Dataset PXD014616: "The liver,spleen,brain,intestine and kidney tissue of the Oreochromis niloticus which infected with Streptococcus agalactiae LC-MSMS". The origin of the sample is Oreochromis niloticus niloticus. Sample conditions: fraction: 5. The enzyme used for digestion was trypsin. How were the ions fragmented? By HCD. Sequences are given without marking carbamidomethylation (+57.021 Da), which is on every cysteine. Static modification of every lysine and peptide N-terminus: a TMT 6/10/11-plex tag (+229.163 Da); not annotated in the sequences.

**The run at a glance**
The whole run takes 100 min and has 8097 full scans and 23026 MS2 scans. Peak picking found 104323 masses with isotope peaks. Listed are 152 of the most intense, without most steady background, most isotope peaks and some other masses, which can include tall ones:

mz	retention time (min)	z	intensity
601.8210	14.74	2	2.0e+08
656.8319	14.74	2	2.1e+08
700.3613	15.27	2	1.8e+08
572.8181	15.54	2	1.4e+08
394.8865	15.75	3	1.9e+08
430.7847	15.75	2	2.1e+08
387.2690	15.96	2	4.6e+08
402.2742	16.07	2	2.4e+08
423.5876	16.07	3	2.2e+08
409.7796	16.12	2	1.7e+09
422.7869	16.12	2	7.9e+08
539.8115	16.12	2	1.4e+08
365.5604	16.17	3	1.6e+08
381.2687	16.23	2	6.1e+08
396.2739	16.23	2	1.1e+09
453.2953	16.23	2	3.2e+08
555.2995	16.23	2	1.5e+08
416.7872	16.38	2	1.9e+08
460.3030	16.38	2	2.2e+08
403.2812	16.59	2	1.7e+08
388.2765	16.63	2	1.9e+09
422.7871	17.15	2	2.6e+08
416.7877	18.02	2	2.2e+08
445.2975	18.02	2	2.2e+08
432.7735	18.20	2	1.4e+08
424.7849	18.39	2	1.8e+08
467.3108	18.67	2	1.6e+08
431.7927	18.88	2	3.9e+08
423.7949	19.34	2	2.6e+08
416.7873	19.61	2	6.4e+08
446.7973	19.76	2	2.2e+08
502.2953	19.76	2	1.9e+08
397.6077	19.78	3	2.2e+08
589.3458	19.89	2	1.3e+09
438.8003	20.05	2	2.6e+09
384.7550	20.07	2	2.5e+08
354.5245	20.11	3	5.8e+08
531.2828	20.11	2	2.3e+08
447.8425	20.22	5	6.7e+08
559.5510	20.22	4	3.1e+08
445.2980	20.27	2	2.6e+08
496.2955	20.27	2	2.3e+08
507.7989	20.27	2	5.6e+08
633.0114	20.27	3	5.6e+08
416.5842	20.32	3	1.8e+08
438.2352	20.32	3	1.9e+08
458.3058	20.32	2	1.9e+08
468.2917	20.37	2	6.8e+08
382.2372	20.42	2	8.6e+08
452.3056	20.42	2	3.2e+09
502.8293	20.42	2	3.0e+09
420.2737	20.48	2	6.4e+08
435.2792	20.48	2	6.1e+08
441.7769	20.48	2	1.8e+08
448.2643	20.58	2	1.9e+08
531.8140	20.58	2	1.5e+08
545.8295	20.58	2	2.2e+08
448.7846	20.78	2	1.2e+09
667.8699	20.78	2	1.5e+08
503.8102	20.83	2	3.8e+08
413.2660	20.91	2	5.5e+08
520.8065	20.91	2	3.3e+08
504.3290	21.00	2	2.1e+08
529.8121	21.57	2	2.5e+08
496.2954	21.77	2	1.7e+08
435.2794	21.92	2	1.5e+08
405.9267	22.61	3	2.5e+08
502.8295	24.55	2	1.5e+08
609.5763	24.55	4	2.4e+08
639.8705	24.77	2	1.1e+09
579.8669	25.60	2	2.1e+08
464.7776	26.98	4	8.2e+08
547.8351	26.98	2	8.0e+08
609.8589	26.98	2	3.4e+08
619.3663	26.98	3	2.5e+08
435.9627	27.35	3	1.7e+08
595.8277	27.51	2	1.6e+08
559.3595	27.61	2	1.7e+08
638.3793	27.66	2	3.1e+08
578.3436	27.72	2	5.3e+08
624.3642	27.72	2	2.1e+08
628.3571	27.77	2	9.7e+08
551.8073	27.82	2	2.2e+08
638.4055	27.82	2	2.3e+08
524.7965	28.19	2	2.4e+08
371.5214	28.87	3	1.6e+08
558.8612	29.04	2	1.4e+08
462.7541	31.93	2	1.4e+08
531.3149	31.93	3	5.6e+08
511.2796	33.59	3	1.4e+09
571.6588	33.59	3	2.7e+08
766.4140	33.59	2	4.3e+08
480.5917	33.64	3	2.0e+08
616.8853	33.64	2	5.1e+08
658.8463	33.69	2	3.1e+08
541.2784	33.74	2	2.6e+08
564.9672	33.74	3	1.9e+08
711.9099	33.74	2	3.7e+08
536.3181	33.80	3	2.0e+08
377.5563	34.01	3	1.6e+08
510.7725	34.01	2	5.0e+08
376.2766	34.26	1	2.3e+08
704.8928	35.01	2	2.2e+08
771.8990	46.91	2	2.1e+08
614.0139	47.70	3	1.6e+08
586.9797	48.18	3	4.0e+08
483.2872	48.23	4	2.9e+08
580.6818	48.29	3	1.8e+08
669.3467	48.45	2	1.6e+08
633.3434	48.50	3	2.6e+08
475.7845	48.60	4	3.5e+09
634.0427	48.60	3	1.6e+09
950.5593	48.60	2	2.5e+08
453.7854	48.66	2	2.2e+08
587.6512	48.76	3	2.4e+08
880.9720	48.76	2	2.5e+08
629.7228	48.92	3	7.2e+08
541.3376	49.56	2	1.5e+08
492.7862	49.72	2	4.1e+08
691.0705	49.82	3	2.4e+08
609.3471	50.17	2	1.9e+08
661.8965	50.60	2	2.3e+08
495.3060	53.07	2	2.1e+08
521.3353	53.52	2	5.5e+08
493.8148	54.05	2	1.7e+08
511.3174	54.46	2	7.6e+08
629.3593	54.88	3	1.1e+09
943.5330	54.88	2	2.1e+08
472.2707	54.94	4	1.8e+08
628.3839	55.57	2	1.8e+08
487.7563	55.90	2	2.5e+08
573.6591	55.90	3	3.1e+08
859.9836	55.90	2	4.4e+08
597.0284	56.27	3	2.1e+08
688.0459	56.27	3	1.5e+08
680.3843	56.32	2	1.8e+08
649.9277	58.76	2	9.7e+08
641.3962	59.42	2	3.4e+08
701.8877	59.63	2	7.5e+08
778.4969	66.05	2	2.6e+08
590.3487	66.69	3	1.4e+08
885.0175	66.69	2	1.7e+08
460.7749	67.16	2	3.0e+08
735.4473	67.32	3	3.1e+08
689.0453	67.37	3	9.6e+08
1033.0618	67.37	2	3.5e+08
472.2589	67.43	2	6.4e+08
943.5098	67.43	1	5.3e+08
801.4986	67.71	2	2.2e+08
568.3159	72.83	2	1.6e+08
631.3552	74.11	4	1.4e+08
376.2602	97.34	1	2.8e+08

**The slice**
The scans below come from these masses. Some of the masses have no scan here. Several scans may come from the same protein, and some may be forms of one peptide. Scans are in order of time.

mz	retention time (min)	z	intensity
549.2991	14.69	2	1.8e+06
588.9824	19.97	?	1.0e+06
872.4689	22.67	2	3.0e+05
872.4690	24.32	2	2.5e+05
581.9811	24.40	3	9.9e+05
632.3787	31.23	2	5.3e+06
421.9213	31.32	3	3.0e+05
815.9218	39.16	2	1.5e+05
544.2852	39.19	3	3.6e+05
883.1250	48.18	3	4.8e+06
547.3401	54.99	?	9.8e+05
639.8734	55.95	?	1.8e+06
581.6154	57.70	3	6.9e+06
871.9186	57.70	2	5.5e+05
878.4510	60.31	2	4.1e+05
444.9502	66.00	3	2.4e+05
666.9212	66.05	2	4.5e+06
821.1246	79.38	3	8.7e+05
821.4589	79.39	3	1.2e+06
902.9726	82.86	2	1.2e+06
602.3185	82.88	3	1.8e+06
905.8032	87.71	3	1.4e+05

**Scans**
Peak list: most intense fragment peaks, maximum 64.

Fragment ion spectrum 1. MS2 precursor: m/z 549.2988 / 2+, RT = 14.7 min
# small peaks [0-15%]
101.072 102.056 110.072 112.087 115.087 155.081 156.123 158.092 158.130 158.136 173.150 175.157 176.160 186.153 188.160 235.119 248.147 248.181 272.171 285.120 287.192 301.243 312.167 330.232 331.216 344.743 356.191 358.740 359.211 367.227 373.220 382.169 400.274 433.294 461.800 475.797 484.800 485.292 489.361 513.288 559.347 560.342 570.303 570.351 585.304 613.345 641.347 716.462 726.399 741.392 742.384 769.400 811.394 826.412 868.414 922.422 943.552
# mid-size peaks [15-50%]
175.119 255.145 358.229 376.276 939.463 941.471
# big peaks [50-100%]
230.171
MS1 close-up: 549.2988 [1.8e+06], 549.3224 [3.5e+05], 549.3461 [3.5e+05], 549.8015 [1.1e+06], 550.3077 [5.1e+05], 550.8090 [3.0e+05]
Assignment: GPEGAQGPR (0.99)
Peak identities:
y1 175.119
y2 272.171
y6 585.304
y8 811.394
b1 287.192
b3 513.288
b4 570.303
b5 641.347
b6 769.400
b7 826.412
y1-NH3 158.092
y2-NH3 255.145
y3-NH3 312.167
a3 485.292
a5 613.345
imm. Q 101.072
imm. E 102.056
imm. R-NH3 112.087
tag ion 230.171

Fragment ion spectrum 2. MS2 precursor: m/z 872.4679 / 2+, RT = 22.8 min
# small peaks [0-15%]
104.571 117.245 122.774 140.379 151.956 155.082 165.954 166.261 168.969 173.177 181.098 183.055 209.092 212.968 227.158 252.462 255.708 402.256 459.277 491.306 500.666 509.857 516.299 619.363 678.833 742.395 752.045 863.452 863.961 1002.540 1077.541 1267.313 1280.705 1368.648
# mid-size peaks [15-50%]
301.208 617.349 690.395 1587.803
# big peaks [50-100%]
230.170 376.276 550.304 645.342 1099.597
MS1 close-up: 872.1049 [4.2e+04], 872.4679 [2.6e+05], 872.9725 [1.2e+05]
Assignment: ATGGEPPQSAQDK (0.99)
Peak identities:
y1 376.276
y2 491.306
y3 619.363
y4 690.395
y7 1002.540
y8 1099.597
y8++ 550.304
b1 301.208
b2 402.256
b3 459.277
b4 516.299
b5 645.342
b6 742.395
a5 617.349
parent-NH3++ 863.961
tag ion 230.170

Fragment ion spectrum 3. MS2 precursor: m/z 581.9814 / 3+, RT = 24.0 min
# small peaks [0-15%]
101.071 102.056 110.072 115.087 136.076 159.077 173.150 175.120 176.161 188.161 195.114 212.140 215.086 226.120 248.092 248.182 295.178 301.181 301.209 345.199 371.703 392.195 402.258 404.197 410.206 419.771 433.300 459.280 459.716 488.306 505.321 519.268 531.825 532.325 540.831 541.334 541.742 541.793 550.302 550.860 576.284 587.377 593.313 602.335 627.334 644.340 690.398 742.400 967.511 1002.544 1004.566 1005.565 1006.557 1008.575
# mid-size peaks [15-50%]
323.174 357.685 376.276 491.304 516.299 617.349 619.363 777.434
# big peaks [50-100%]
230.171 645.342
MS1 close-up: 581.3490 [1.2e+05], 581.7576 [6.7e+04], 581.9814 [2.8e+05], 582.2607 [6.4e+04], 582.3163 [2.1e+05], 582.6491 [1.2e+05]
The same neutral mass as scan 2, at another charge. Recurring here: scan 2's b5, b6, y1, y2, y3, y4, y7 and y8++.
Assignment: ATGGEPPQSAQDK (0.99)
Peak identities:
y1 376.276
y2 491.304
y3 619.363
y4 690.398
y5 777.434
y7 1002.544
y8++ 550.302
b1 301.209
b2 402.258
b3 459.280
b4 516.299
b5 645.342
b6 742.400
b8 967.511
y3-NH3 602.335
y3-H2O++ 301.181
y8-NH3++ 541.793
b5-H2O 627.334
a4 488.306
a5 617.349
internal TG 159.077
internal PP 195.114
internal PQ 226.120
internal PPQ 323.174
internal PPQS 410.206
imm. Q 101.071
imm. E 102.056
tag ion 230.171

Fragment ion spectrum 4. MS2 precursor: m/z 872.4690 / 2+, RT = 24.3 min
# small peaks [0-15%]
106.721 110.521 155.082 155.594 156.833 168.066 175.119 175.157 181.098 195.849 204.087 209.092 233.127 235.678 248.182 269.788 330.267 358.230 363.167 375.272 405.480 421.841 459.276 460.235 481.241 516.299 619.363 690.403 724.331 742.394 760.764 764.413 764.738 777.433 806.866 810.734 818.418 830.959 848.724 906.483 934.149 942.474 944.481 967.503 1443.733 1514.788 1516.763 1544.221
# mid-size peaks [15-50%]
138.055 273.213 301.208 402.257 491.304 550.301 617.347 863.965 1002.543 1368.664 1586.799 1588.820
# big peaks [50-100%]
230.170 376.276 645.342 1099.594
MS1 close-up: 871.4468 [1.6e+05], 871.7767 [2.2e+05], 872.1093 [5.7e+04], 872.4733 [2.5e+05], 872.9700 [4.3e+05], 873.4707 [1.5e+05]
Same neutral mass as scan 3, in a different charge state and at about the same time. The peaks in common include that scan's b8, y1, y2, y3, y4, y5, y7 and y8++.
Assignment: ATGGEPPQSAQDK (0.99)
Peak identities:
y1 376.276
y2 491.304
y3 619.363
y4 690.403
y5 777.433
y7 1002.543
y8 1099.594
y8++ 550.301
y12 1443.733
b1 301.208
b2 402.257
b3 459.276
b4 516.299
b5 645.342
b6 742.394
b8 967.503
b12 1368.664
a1 273.213
a5 617.347
internal PPQSA 481.241
tag ion 230.170

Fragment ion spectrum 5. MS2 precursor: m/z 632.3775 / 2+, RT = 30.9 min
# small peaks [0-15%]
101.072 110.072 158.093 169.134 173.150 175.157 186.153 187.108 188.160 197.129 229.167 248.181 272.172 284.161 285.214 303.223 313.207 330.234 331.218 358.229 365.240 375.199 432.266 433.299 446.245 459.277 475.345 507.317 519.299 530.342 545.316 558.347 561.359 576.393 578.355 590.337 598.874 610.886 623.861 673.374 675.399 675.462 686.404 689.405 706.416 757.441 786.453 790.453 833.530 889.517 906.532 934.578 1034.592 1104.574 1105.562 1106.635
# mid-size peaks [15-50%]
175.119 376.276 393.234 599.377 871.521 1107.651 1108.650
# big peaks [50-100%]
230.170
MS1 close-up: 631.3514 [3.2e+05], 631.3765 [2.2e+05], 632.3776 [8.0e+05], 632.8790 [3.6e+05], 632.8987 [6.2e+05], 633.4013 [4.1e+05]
Assignment: QTVQAMK (0.99)
Peak identities:
y1 376.276
y2 507.317
y3 578.355
y4 706.416
y6 906.532
b1 358.229
b2 459.277
b3 558.347
b4 686.404
b5 757.441
a1 330.234
parent-NH3++ 623.861
imm. Q 101.072
tag ion 230.170

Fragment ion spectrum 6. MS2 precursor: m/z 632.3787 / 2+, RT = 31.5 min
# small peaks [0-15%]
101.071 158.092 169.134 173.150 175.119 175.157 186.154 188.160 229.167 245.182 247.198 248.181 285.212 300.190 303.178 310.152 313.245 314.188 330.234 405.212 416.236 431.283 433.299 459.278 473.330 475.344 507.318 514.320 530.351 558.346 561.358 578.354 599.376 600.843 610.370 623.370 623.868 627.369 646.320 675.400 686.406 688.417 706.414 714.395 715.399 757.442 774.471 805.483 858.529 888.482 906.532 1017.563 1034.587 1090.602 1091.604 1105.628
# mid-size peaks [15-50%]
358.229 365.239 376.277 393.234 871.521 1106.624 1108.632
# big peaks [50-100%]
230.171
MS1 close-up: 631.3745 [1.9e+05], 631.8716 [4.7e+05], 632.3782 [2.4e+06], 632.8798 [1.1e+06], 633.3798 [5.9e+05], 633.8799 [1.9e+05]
Same precursor as scan 5. The peaks in common include that scan's b3, b4, b5, y1, y2, y3, y4 and y6.
Assignment: QTVQAMK (0.99)
Peak identities:
y1 376.277
y2 507.318
y3 578.354
y4 706.414
y5 805.483
y6 906.532
b1 358.229
b2 459.278
b3 558.346
b4 686.406
b5 757.442
b6 888.482
a1 330.234
a2 431.283
a3 530.351
parent-H2O++ 623.370
parent-NH3++ 623.868
imm. Q 101.071
tag ion 230.171

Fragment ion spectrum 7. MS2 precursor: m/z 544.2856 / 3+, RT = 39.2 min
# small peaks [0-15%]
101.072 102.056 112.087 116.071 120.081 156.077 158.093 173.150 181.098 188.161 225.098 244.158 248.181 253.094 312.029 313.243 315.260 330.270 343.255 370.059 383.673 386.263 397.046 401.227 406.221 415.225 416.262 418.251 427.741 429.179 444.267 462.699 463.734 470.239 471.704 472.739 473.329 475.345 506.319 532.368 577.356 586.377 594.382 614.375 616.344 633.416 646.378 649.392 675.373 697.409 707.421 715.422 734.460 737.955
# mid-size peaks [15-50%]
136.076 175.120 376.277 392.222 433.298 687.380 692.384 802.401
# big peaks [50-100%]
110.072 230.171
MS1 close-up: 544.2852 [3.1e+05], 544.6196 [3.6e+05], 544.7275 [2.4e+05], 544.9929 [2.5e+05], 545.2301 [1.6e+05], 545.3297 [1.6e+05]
Assignment: IYAN(deam)HDAAEQLR (0.99)
Peak identities:
y1 175.120
y3 416.262
y5 616.344
y6 687.380
y7 802.401
y8++ 470.239
b1 343.255
b2 506.319
b3 577.356
b4 692.384
b5++ 415.225
b6++ 472.739
y1-NH3 158.093
b5-H2O++ 406.221
b6-H2O++ 463.734
a1 315.260
internal N(deam)H-CO 225.098
internal N(deam)H 253.094
imm. Q 101.072
imm. E 102.056
imm. H 110.072
imm. R-NH3 112.087
imm. Y 136.076
tag ion 230.171

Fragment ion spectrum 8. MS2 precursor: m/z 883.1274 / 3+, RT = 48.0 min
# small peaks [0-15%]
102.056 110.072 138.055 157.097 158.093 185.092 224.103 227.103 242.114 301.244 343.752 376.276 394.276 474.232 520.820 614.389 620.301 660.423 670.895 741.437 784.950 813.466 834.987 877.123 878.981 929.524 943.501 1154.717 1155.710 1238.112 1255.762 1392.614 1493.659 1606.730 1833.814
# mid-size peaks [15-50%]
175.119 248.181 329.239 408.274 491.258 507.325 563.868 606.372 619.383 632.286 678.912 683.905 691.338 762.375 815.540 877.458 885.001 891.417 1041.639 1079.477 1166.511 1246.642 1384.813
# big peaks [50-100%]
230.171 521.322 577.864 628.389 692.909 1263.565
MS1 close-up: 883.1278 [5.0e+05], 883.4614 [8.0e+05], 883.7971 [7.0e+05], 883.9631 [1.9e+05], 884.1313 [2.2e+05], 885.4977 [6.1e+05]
Assignment: VKEPELTEPSGMEAAENTTR (0.99)
Peak identities:
y1 175.119
y4 491.258
y5 620.301
y6 691.338
y7 762.375
y8 891.417
y10 1079.477
y11 1166.511
y12 1263.565
y12++ 632.286
y13 1392.614
y14 1493.659
y15 1606.730
b1 329.239
b2++ 343.752
b3 815.540
b3++ 408.274
b5 1041.639
b5++ 521.322
b6 1154.717
b6++ 577.864
b7 1255.762
b7++ 628.389
b8 1384.813
b8++ 692.909
b9++ 741.437
b10++ 784.950
b11++ 813.466
b12++ 878.981
b13++ 943.501
y1-NH3 158.093
y4-NH3 474.232
b7-H2O++ 619.383
b8-H2O++ 683.905
a1 301.244
parent-H2O+++ 877.123
parent-NH3+++ 877.458
internal PS-CO 157.097
internal PS 185.092
internal PSG-H2O 224.103
internal EP 227.103
internal PSG 242.114
imm. E 102.056
tag ion 230.171

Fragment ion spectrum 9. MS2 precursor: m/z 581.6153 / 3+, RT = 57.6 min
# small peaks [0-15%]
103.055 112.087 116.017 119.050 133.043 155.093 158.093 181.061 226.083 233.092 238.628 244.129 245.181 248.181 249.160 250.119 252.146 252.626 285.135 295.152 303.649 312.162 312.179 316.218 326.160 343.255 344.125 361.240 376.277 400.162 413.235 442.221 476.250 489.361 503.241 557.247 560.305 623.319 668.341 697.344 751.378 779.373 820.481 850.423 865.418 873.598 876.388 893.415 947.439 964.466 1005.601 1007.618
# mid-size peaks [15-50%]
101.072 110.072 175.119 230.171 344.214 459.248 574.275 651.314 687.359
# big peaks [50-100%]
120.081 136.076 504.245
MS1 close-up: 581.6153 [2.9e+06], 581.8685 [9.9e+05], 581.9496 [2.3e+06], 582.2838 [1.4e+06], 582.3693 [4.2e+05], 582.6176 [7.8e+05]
Assignment: NCFQNYLDFHR (0.99)
Peak identities:
y1 175.119
y2 312.179
y3 459.248
y4 574.275
y5 687.359
y6 850.423
y7 964.466
b1 344.214
b2 504.245
b3 651.314
b4 779.373
b5 893.415
y1-NH3 158.093
y2-NH3 295.152
y3-NH3 442.221
y4-NH3 557.247
y7-NH3 947.439
b5-NH3 876.388
a1 316.218
a2 476.250
a3 623.319
a4 751.378
a5 865.418
internal FH 285.135
internal DFH 400.162
imm. Q 101.072
imm. H 110.072
imm. R-NH3 112.087
imm. F 120.081
imm. C(cam) 133.043
imm. Y 136.076
tag ion 230.171

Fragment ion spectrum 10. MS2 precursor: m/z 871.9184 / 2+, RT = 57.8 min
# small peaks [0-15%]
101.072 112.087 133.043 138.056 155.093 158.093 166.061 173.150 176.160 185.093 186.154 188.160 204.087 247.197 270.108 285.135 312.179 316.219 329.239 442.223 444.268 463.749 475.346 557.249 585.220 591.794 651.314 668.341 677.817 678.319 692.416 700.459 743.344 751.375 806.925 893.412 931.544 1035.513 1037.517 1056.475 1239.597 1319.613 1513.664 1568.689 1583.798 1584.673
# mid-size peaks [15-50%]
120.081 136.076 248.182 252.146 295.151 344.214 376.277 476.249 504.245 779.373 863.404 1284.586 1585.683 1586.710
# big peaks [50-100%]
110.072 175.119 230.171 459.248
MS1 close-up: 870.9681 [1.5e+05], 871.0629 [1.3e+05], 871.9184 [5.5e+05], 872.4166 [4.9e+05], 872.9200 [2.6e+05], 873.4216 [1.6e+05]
The same neutral mass as scan 9, at another charge and at about the same time. Recurring here: scan 9's b1, b2, b3, b4, b5, y1, y2 and y3.
Assignment: NCFQNYLDFHR (0.99)
Peak identities:
y1 175.119
y2 312.179
y3 459.248
y9 1239.597
b1 344.214
b2 504.245
b3 651.314
b4 779.373
b5 893.412
b6 1056.475
b8 1284.586
y1-NH3 158.093
y2-NH3 295.151
y3-NH3 442.223
y4-NH3 557.249
a1 316.219
a2 476.249
a4 751.375
parent-NH3++ 863.404
internal FH 285.135
imm. Q 101.072
imm. H 110.072
imm. R-NH3 112.087
imm. F 120.081
imm. C(cam) 133.043
imm. Y 136.076
tag ion 230.171

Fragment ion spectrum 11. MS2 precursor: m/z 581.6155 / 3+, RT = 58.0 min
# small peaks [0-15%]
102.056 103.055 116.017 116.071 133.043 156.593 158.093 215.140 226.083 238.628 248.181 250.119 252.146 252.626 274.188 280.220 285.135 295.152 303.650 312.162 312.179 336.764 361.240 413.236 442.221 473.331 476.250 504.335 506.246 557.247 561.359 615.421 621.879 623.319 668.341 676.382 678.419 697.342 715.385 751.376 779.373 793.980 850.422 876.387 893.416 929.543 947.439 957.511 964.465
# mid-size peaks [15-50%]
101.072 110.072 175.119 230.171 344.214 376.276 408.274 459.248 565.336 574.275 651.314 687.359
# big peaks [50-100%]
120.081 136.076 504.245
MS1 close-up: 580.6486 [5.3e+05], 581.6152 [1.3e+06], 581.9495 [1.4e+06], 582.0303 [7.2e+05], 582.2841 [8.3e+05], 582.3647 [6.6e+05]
Same precursor as scan 9 and at about the same time. The peaks in common include that scan's b5, y1, y2, y3, y4, y5, y6 and y7.
Assignment: NCFQNYLDFHR (0.99)
Peak identities:
y1 175.119
y2 312.179
y2++ 156.593
y3 459.248
y4 574.275
y5 687.359
y6 850.422
y7 964.465
b1 344.214
b2 504.245
b3 651.314
b4 779.373
b5 893.416
y1-NH3 158.093
y2-NH3 295.152
y3-NH3 442.221
y4-NH3 557.247
y7-NH3 947.439
b5-NH3 876.387
a2 476.250
a3 623.319
a4 751.376
internal FH 285.135
imm. Q 101.072
imm. H 110.072
imm. F 120.081
imm. C(cam) 133.043
imm. Y 136.076
tag ion 230.171

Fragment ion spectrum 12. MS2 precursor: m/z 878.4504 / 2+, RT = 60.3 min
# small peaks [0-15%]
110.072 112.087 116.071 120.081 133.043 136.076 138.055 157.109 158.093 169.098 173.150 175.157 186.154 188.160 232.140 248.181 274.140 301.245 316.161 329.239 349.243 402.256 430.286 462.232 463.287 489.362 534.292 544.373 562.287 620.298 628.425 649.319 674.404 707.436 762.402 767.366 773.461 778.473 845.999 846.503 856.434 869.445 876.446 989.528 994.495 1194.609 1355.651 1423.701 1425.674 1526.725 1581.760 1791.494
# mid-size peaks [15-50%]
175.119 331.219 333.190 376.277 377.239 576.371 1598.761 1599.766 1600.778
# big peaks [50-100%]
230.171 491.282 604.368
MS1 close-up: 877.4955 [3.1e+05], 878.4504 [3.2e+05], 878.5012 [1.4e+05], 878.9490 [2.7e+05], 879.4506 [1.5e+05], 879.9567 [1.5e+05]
Assignment: TACSINLFSAETGR (0.99)
Peak identities:
y1 175.119
y2 232.140
y3 333.190
y4 462.232
y6 620.298
y7 767.366
y9 994.495
y11 1194.609
y13 1425.674
b1 331.219
b2 402.256
b3 562.287
b4 649.319
b5 762.402
b6 876.446
b7 989.528
b11 1423.701
b13 1581.760
y1-H2O 157.109
y1-NH3 158.093
y3-NH3 316.161
a3 534.292
parent-H2O++ 869.445
imm. R-NH3 112.087
imm. F 120.081
imm. C(cam) 133.043
tag ion 230.171

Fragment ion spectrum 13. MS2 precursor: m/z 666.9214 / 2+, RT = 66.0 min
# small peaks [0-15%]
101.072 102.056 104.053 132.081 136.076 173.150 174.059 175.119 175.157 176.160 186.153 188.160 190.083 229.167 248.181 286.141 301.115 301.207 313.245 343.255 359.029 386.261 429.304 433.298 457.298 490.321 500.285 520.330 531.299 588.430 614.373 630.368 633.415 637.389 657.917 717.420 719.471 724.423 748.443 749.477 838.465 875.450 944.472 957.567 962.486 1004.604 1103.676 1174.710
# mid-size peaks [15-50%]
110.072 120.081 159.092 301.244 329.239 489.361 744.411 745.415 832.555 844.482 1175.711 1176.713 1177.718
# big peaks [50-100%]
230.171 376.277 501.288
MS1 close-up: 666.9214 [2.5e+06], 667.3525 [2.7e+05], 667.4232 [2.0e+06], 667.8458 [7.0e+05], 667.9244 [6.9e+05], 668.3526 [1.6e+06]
Assignment: VGDIMVIK (0.99)
Peak identities:
y1 376.277
y2 489.361
y3 588.430
y4 719.471
y5 832.555
y7 1004.604
b1 329.239
b2 386.261
b3 501.288
b4 614.373
b5 745.415
b6 844.482
b7 957.567
a1 301.244
a5 717.420
parent-H2O++ 657.917
internal GDI 286.141
imm. M 104.053
tag ion 230.171

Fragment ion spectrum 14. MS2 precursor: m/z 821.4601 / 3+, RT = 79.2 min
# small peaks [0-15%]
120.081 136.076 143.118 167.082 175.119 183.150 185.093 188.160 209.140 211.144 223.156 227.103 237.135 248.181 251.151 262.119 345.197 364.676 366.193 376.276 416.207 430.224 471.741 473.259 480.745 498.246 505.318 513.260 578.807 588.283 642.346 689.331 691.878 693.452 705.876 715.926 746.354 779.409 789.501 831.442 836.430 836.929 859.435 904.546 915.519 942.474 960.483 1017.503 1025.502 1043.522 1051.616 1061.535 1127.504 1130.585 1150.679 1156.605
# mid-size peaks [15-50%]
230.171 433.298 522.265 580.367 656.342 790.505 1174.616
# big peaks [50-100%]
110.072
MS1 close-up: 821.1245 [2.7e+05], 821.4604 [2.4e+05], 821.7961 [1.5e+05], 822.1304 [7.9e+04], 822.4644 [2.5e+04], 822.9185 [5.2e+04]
Assignment: DQDTGLTTLHVFNPIFGK at M+1 (0.99)
Peak identities:
y1 376.276
y2 433.298
y3 580.367
y4 693.452
y5 790.505
y6 904.546
y7 1051.616
y8 1150.679
b1 345.197
b2 473.259
b3 588.283
b4 689.331
b5 746.354
b6 859.435
b7 960.483
b8 1061.535
b9 1174.616
b10++ 656.342
b11++ 705.876
b12++ 779.409
b13++ 836.430
b7-H2O 942.474
b8-H2O 1043.522
b9-H2O 1156.605
a6 831.442
internal PI-CO 183.150
internal HV-CO 209.140
internal PI 211.144
internal LH-CO 223.156
internal HV 237.135
internal LH 251.151
internal FN 262.119
internal HVFN 498.246
imm. H 110.072
imm. F 120.081
tag ion 230.171
b13++ isotope 836.929

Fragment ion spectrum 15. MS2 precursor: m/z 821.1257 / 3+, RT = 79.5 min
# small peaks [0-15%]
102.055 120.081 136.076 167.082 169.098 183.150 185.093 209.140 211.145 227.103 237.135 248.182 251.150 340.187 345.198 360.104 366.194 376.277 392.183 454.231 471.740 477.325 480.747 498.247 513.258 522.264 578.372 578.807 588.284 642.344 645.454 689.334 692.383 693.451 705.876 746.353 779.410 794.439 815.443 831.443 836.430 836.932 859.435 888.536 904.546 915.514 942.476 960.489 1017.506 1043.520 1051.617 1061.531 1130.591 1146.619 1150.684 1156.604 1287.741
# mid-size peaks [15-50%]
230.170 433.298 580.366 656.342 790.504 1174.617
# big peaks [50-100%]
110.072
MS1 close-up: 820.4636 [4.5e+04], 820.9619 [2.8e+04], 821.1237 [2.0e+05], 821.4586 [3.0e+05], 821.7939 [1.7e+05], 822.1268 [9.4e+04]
Assignment: DQDTGLTTLHVFNPIFGK (0.99)
Peak identities:
y1 376.277
y2 433.298
y3 580.366
y4 693.451
y5 790.504
y6 904.546
y7 1051.617
y8 1150.684
y9 1287.741
b1 345.198
b3 588.284
b4 689.334
b5 746.353
b6 859.435
b7 960.489
b8 1061.531
b9 1174.617
b10++ 656.342
b11++ 705.876
b12++ 779.410
b13++ 836.430
b7-H2O 942.476
b8-H2O 1043.520
b9-H2O 1156.604
a6 831.443
a9 1146.619
parent-NH3+++ 815.443
internal PI-CO 183.150
internal HV-CO 209.140
internal PI 211.145
internal HV 237.135
internal LH 251.150
internal HVFN 498.247
imm. H 110.072
imm. F 120.081
tag ion 230.170
b13++ isotope 836.932

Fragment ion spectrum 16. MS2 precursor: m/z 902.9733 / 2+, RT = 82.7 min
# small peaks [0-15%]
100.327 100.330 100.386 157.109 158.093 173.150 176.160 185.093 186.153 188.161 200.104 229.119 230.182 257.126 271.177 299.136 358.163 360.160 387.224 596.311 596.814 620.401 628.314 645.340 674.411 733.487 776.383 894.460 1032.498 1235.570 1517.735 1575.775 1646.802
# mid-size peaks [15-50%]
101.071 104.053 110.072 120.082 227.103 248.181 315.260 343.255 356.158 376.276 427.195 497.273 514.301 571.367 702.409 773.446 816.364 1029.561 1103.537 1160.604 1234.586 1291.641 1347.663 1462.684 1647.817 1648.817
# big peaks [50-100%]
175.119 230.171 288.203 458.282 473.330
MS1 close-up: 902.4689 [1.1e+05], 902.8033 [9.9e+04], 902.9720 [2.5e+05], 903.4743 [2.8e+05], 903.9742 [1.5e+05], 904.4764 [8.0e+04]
Assignment: LDLMAQQMMPEIR (0.99)
Peak identities:
y1 175.119
y2 288.203
y4 514.301
y5 645.340
y6 776.383
y8 1032.498
y9 1103.537
y10 1234.586
y11 1347.663
y12 1462.684
b1 343.255
b2 458.282
b3 571.367
b4 702.409
b5 773.446
b7 1029.561
b8 1160.604
b9 1291.641
b11 1517.735
y1-H2O 157.109
y1-NH3 158.093
y2-NH3 271.177
y4-NH3 497.273
y5-NH3 628.314
a1 315.260
a4 674.411
parent-NH3++ 894.460
internal AQ 200.104
internal PE 227.103
internal DL 229.119
internal QQ 257.126
internal DLM 360.160
imm. Q 101.071
imm. M 104.053
tag ion 230.171

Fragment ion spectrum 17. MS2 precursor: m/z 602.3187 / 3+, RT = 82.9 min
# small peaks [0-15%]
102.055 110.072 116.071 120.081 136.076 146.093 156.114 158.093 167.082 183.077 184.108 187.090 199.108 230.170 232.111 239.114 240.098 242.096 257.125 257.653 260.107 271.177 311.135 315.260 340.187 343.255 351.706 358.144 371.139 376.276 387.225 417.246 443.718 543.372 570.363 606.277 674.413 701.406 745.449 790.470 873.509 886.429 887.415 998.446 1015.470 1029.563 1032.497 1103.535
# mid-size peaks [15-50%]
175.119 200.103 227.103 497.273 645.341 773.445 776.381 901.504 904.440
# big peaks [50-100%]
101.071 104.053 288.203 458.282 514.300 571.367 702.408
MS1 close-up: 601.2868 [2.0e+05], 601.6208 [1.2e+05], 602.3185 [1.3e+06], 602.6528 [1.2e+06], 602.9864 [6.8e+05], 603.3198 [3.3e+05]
The same neutral mass as scan 16, in a different charge state and at about the same time. The peaks in common include that scan's b7, y1, y2, y4, y5, y6, y8 and y9.
Assignment: LDLMAQQMMPEIR (0.99)
Peak identities:
y1 175.119
y2 288.203
y3 417.246
y4 514.300
y4++ 257.653
y5 645.341
y6 776.381
y7 904.440
y8 1032.497
y9 1103.535
b1 343.255
b2 458.282
b3 571.367
b4 702.408
b5 773.445
b6 901.504
b7 1029.563
y1-NH3 158.093
y2-NH3 271.177
y4-NH3 497.273
y7-H2O 886.429
y7-NH3 887.415
y7-H2O++ 443.718
y8-NH3 1015.470
a1 315.260
a3 543.372
a4 674.413
a5 745.449
a6 873.509
internal PE-CO 199.108
internal AQ 200.103
internal PE 227.103
internal QM-CO 232.111
internal QQ 257.125
internal QM 260.107
internal PEI 340.187
internal MPE 358.144
imm. Q 101.071
imm. E 102.055
imm. M 104.053
tag ion 230.170

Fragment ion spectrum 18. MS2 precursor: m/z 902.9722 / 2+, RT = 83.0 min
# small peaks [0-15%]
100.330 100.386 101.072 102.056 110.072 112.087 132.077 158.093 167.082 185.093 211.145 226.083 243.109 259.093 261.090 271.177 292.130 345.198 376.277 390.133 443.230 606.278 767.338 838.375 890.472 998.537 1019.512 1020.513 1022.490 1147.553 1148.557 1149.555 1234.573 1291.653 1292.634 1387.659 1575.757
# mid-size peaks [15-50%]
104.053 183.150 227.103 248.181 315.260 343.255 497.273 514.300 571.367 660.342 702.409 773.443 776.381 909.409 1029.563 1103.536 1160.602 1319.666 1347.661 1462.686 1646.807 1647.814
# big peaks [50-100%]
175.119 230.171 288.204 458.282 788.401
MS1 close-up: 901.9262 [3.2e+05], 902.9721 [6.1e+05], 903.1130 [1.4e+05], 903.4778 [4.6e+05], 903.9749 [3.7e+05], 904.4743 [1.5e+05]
Same precursor as scan 16 and at about the same time. Recurring here: scan 16's y1, y2, y4, y6, y9, y10, y11 and y12.
Assignment: LDLMAQQMMPEIR (0.99)
Peak identities:
y1 175.119
y2 288.204
y4 514.300
y6 776.381
y9 1103.536
y10 1234.573
y11 1347.661
y12 1462.686
b1 343.255
b2 458.282
b3 571.367
b4 702.409
b5 773.443
b7 1029.563
b8 1160.602
b9 1291.653
y1-NH3 158.093
y2-NH3 271.177
y4-NH3 497.273
a1 315.260
internal PE 227.103
imm. Q 101.072
imm. E 102.056
imm. M 104.053
imm. R-NH3 112.087
tag ion 230.171

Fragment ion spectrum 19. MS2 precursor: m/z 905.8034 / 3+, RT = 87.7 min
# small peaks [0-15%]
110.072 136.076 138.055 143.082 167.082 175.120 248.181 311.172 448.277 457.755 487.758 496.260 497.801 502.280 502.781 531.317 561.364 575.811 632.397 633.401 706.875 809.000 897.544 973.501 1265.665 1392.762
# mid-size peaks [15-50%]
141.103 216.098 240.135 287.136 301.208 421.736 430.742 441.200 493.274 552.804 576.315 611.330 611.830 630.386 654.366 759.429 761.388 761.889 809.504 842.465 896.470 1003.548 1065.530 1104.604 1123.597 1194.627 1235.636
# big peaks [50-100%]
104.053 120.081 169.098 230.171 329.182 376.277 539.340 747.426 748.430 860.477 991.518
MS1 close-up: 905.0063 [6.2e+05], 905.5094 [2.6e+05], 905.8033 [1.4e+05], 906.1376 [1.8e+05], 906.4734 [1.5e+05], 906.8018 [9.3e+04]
Assignment: LMGVETMIMTNAAGGLNQDYK (0.99)
Peak identities:
y1 376.277
y2 539.340
y3 654.366
y5 896.470
y8 1123.597
y9 1194.627
y10 1265.665
b3 531.317
b4 630.386
b5 759.429
b6 860.477
b7 991.518
b8 1104.604
b9 1235.636
b6-H2O 842.465
b7-H2O 973.501
internal TNA 287.136
imm. M 104.053
imm. Y 136.076
tag ion 230.171

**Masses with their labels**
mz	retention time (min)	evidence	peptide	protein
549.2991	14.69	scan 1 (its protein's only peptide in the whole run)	GPEGAQGPR	COL2A1 (rests on one peptide)
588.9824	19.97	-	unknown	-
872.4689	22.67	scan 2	ATGGEPPQSAQDK	SF1
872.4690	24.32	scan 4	ATGGEPPQSAQDK	SF1
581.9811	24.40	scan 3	ATGGEPPQSAQDK	SF1
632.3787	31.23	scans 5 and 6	QTVQAMK	ITIH2
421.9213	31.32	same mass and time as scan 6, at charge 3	QTVQAMK	ITIH2
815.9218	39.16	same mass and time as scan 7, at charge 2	IYAN(deam)HDAAEQLR	ITIH2
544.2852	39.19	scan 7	IYAN(deam)HDAAEQLR	ITIH2
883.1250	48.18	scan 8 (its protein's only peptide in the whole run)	VKEPELTEPSGMEAAENTTR	DENND2D (rests on one peptide)
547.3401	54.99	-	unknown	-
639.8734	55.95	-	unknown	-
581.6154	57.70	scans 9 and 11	NCFQNYLDFHR	Cytochrome c oxidase subunit (A0A669CXL8)
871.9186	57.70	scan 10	NCFQNYLDFHR	Cytochrome c oxidase subunit (A0A669CXL8)
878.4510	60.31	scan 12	TACSINLFSAETGR	EMC1
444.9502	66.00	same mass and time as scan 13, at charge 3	VGDIMVIK	PNP
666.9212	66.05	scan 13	VGDIMVIK	PNP
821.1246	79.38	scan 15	DQDTGLTTLHVFNPIFGK	EMC1
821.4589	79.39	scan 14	DQDTGLTTLHVFNPIFGK at M+1	EMC1
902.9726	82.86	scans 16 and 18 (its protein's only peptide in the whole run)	LDLMAQQMMPEIR	atp6v1e1b (rests on one peptide)
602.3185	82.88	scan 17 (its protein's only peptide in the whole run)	LDLMAQQMMPEIR	atp6v1e1b (rests on one peptide)
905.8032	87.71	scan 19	LMGVETMIMTNAAGGLNQDYK	PNP

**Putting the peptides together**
- Scans 5, 6 and 7: 2 peptides of Inter-alpha-trypsin inhibitor heavy chain 2 (ITIH2, A0A669C0R3). These scans cover residues 331-337 and 479-490 of its 949 residues.
- Scans 12, 14 and 15: 2 peptides of ER membrane protein complex subunit 1 (EMC1, I3J118). These scans cover residues 345-358 and 576-593 of its 976 residues.
- Scans 13 and 19: 2 peptides of Purine nucleoside phosphorylase (PNP, I3KD76). These scans cover residues 108-136 of its 291 residues.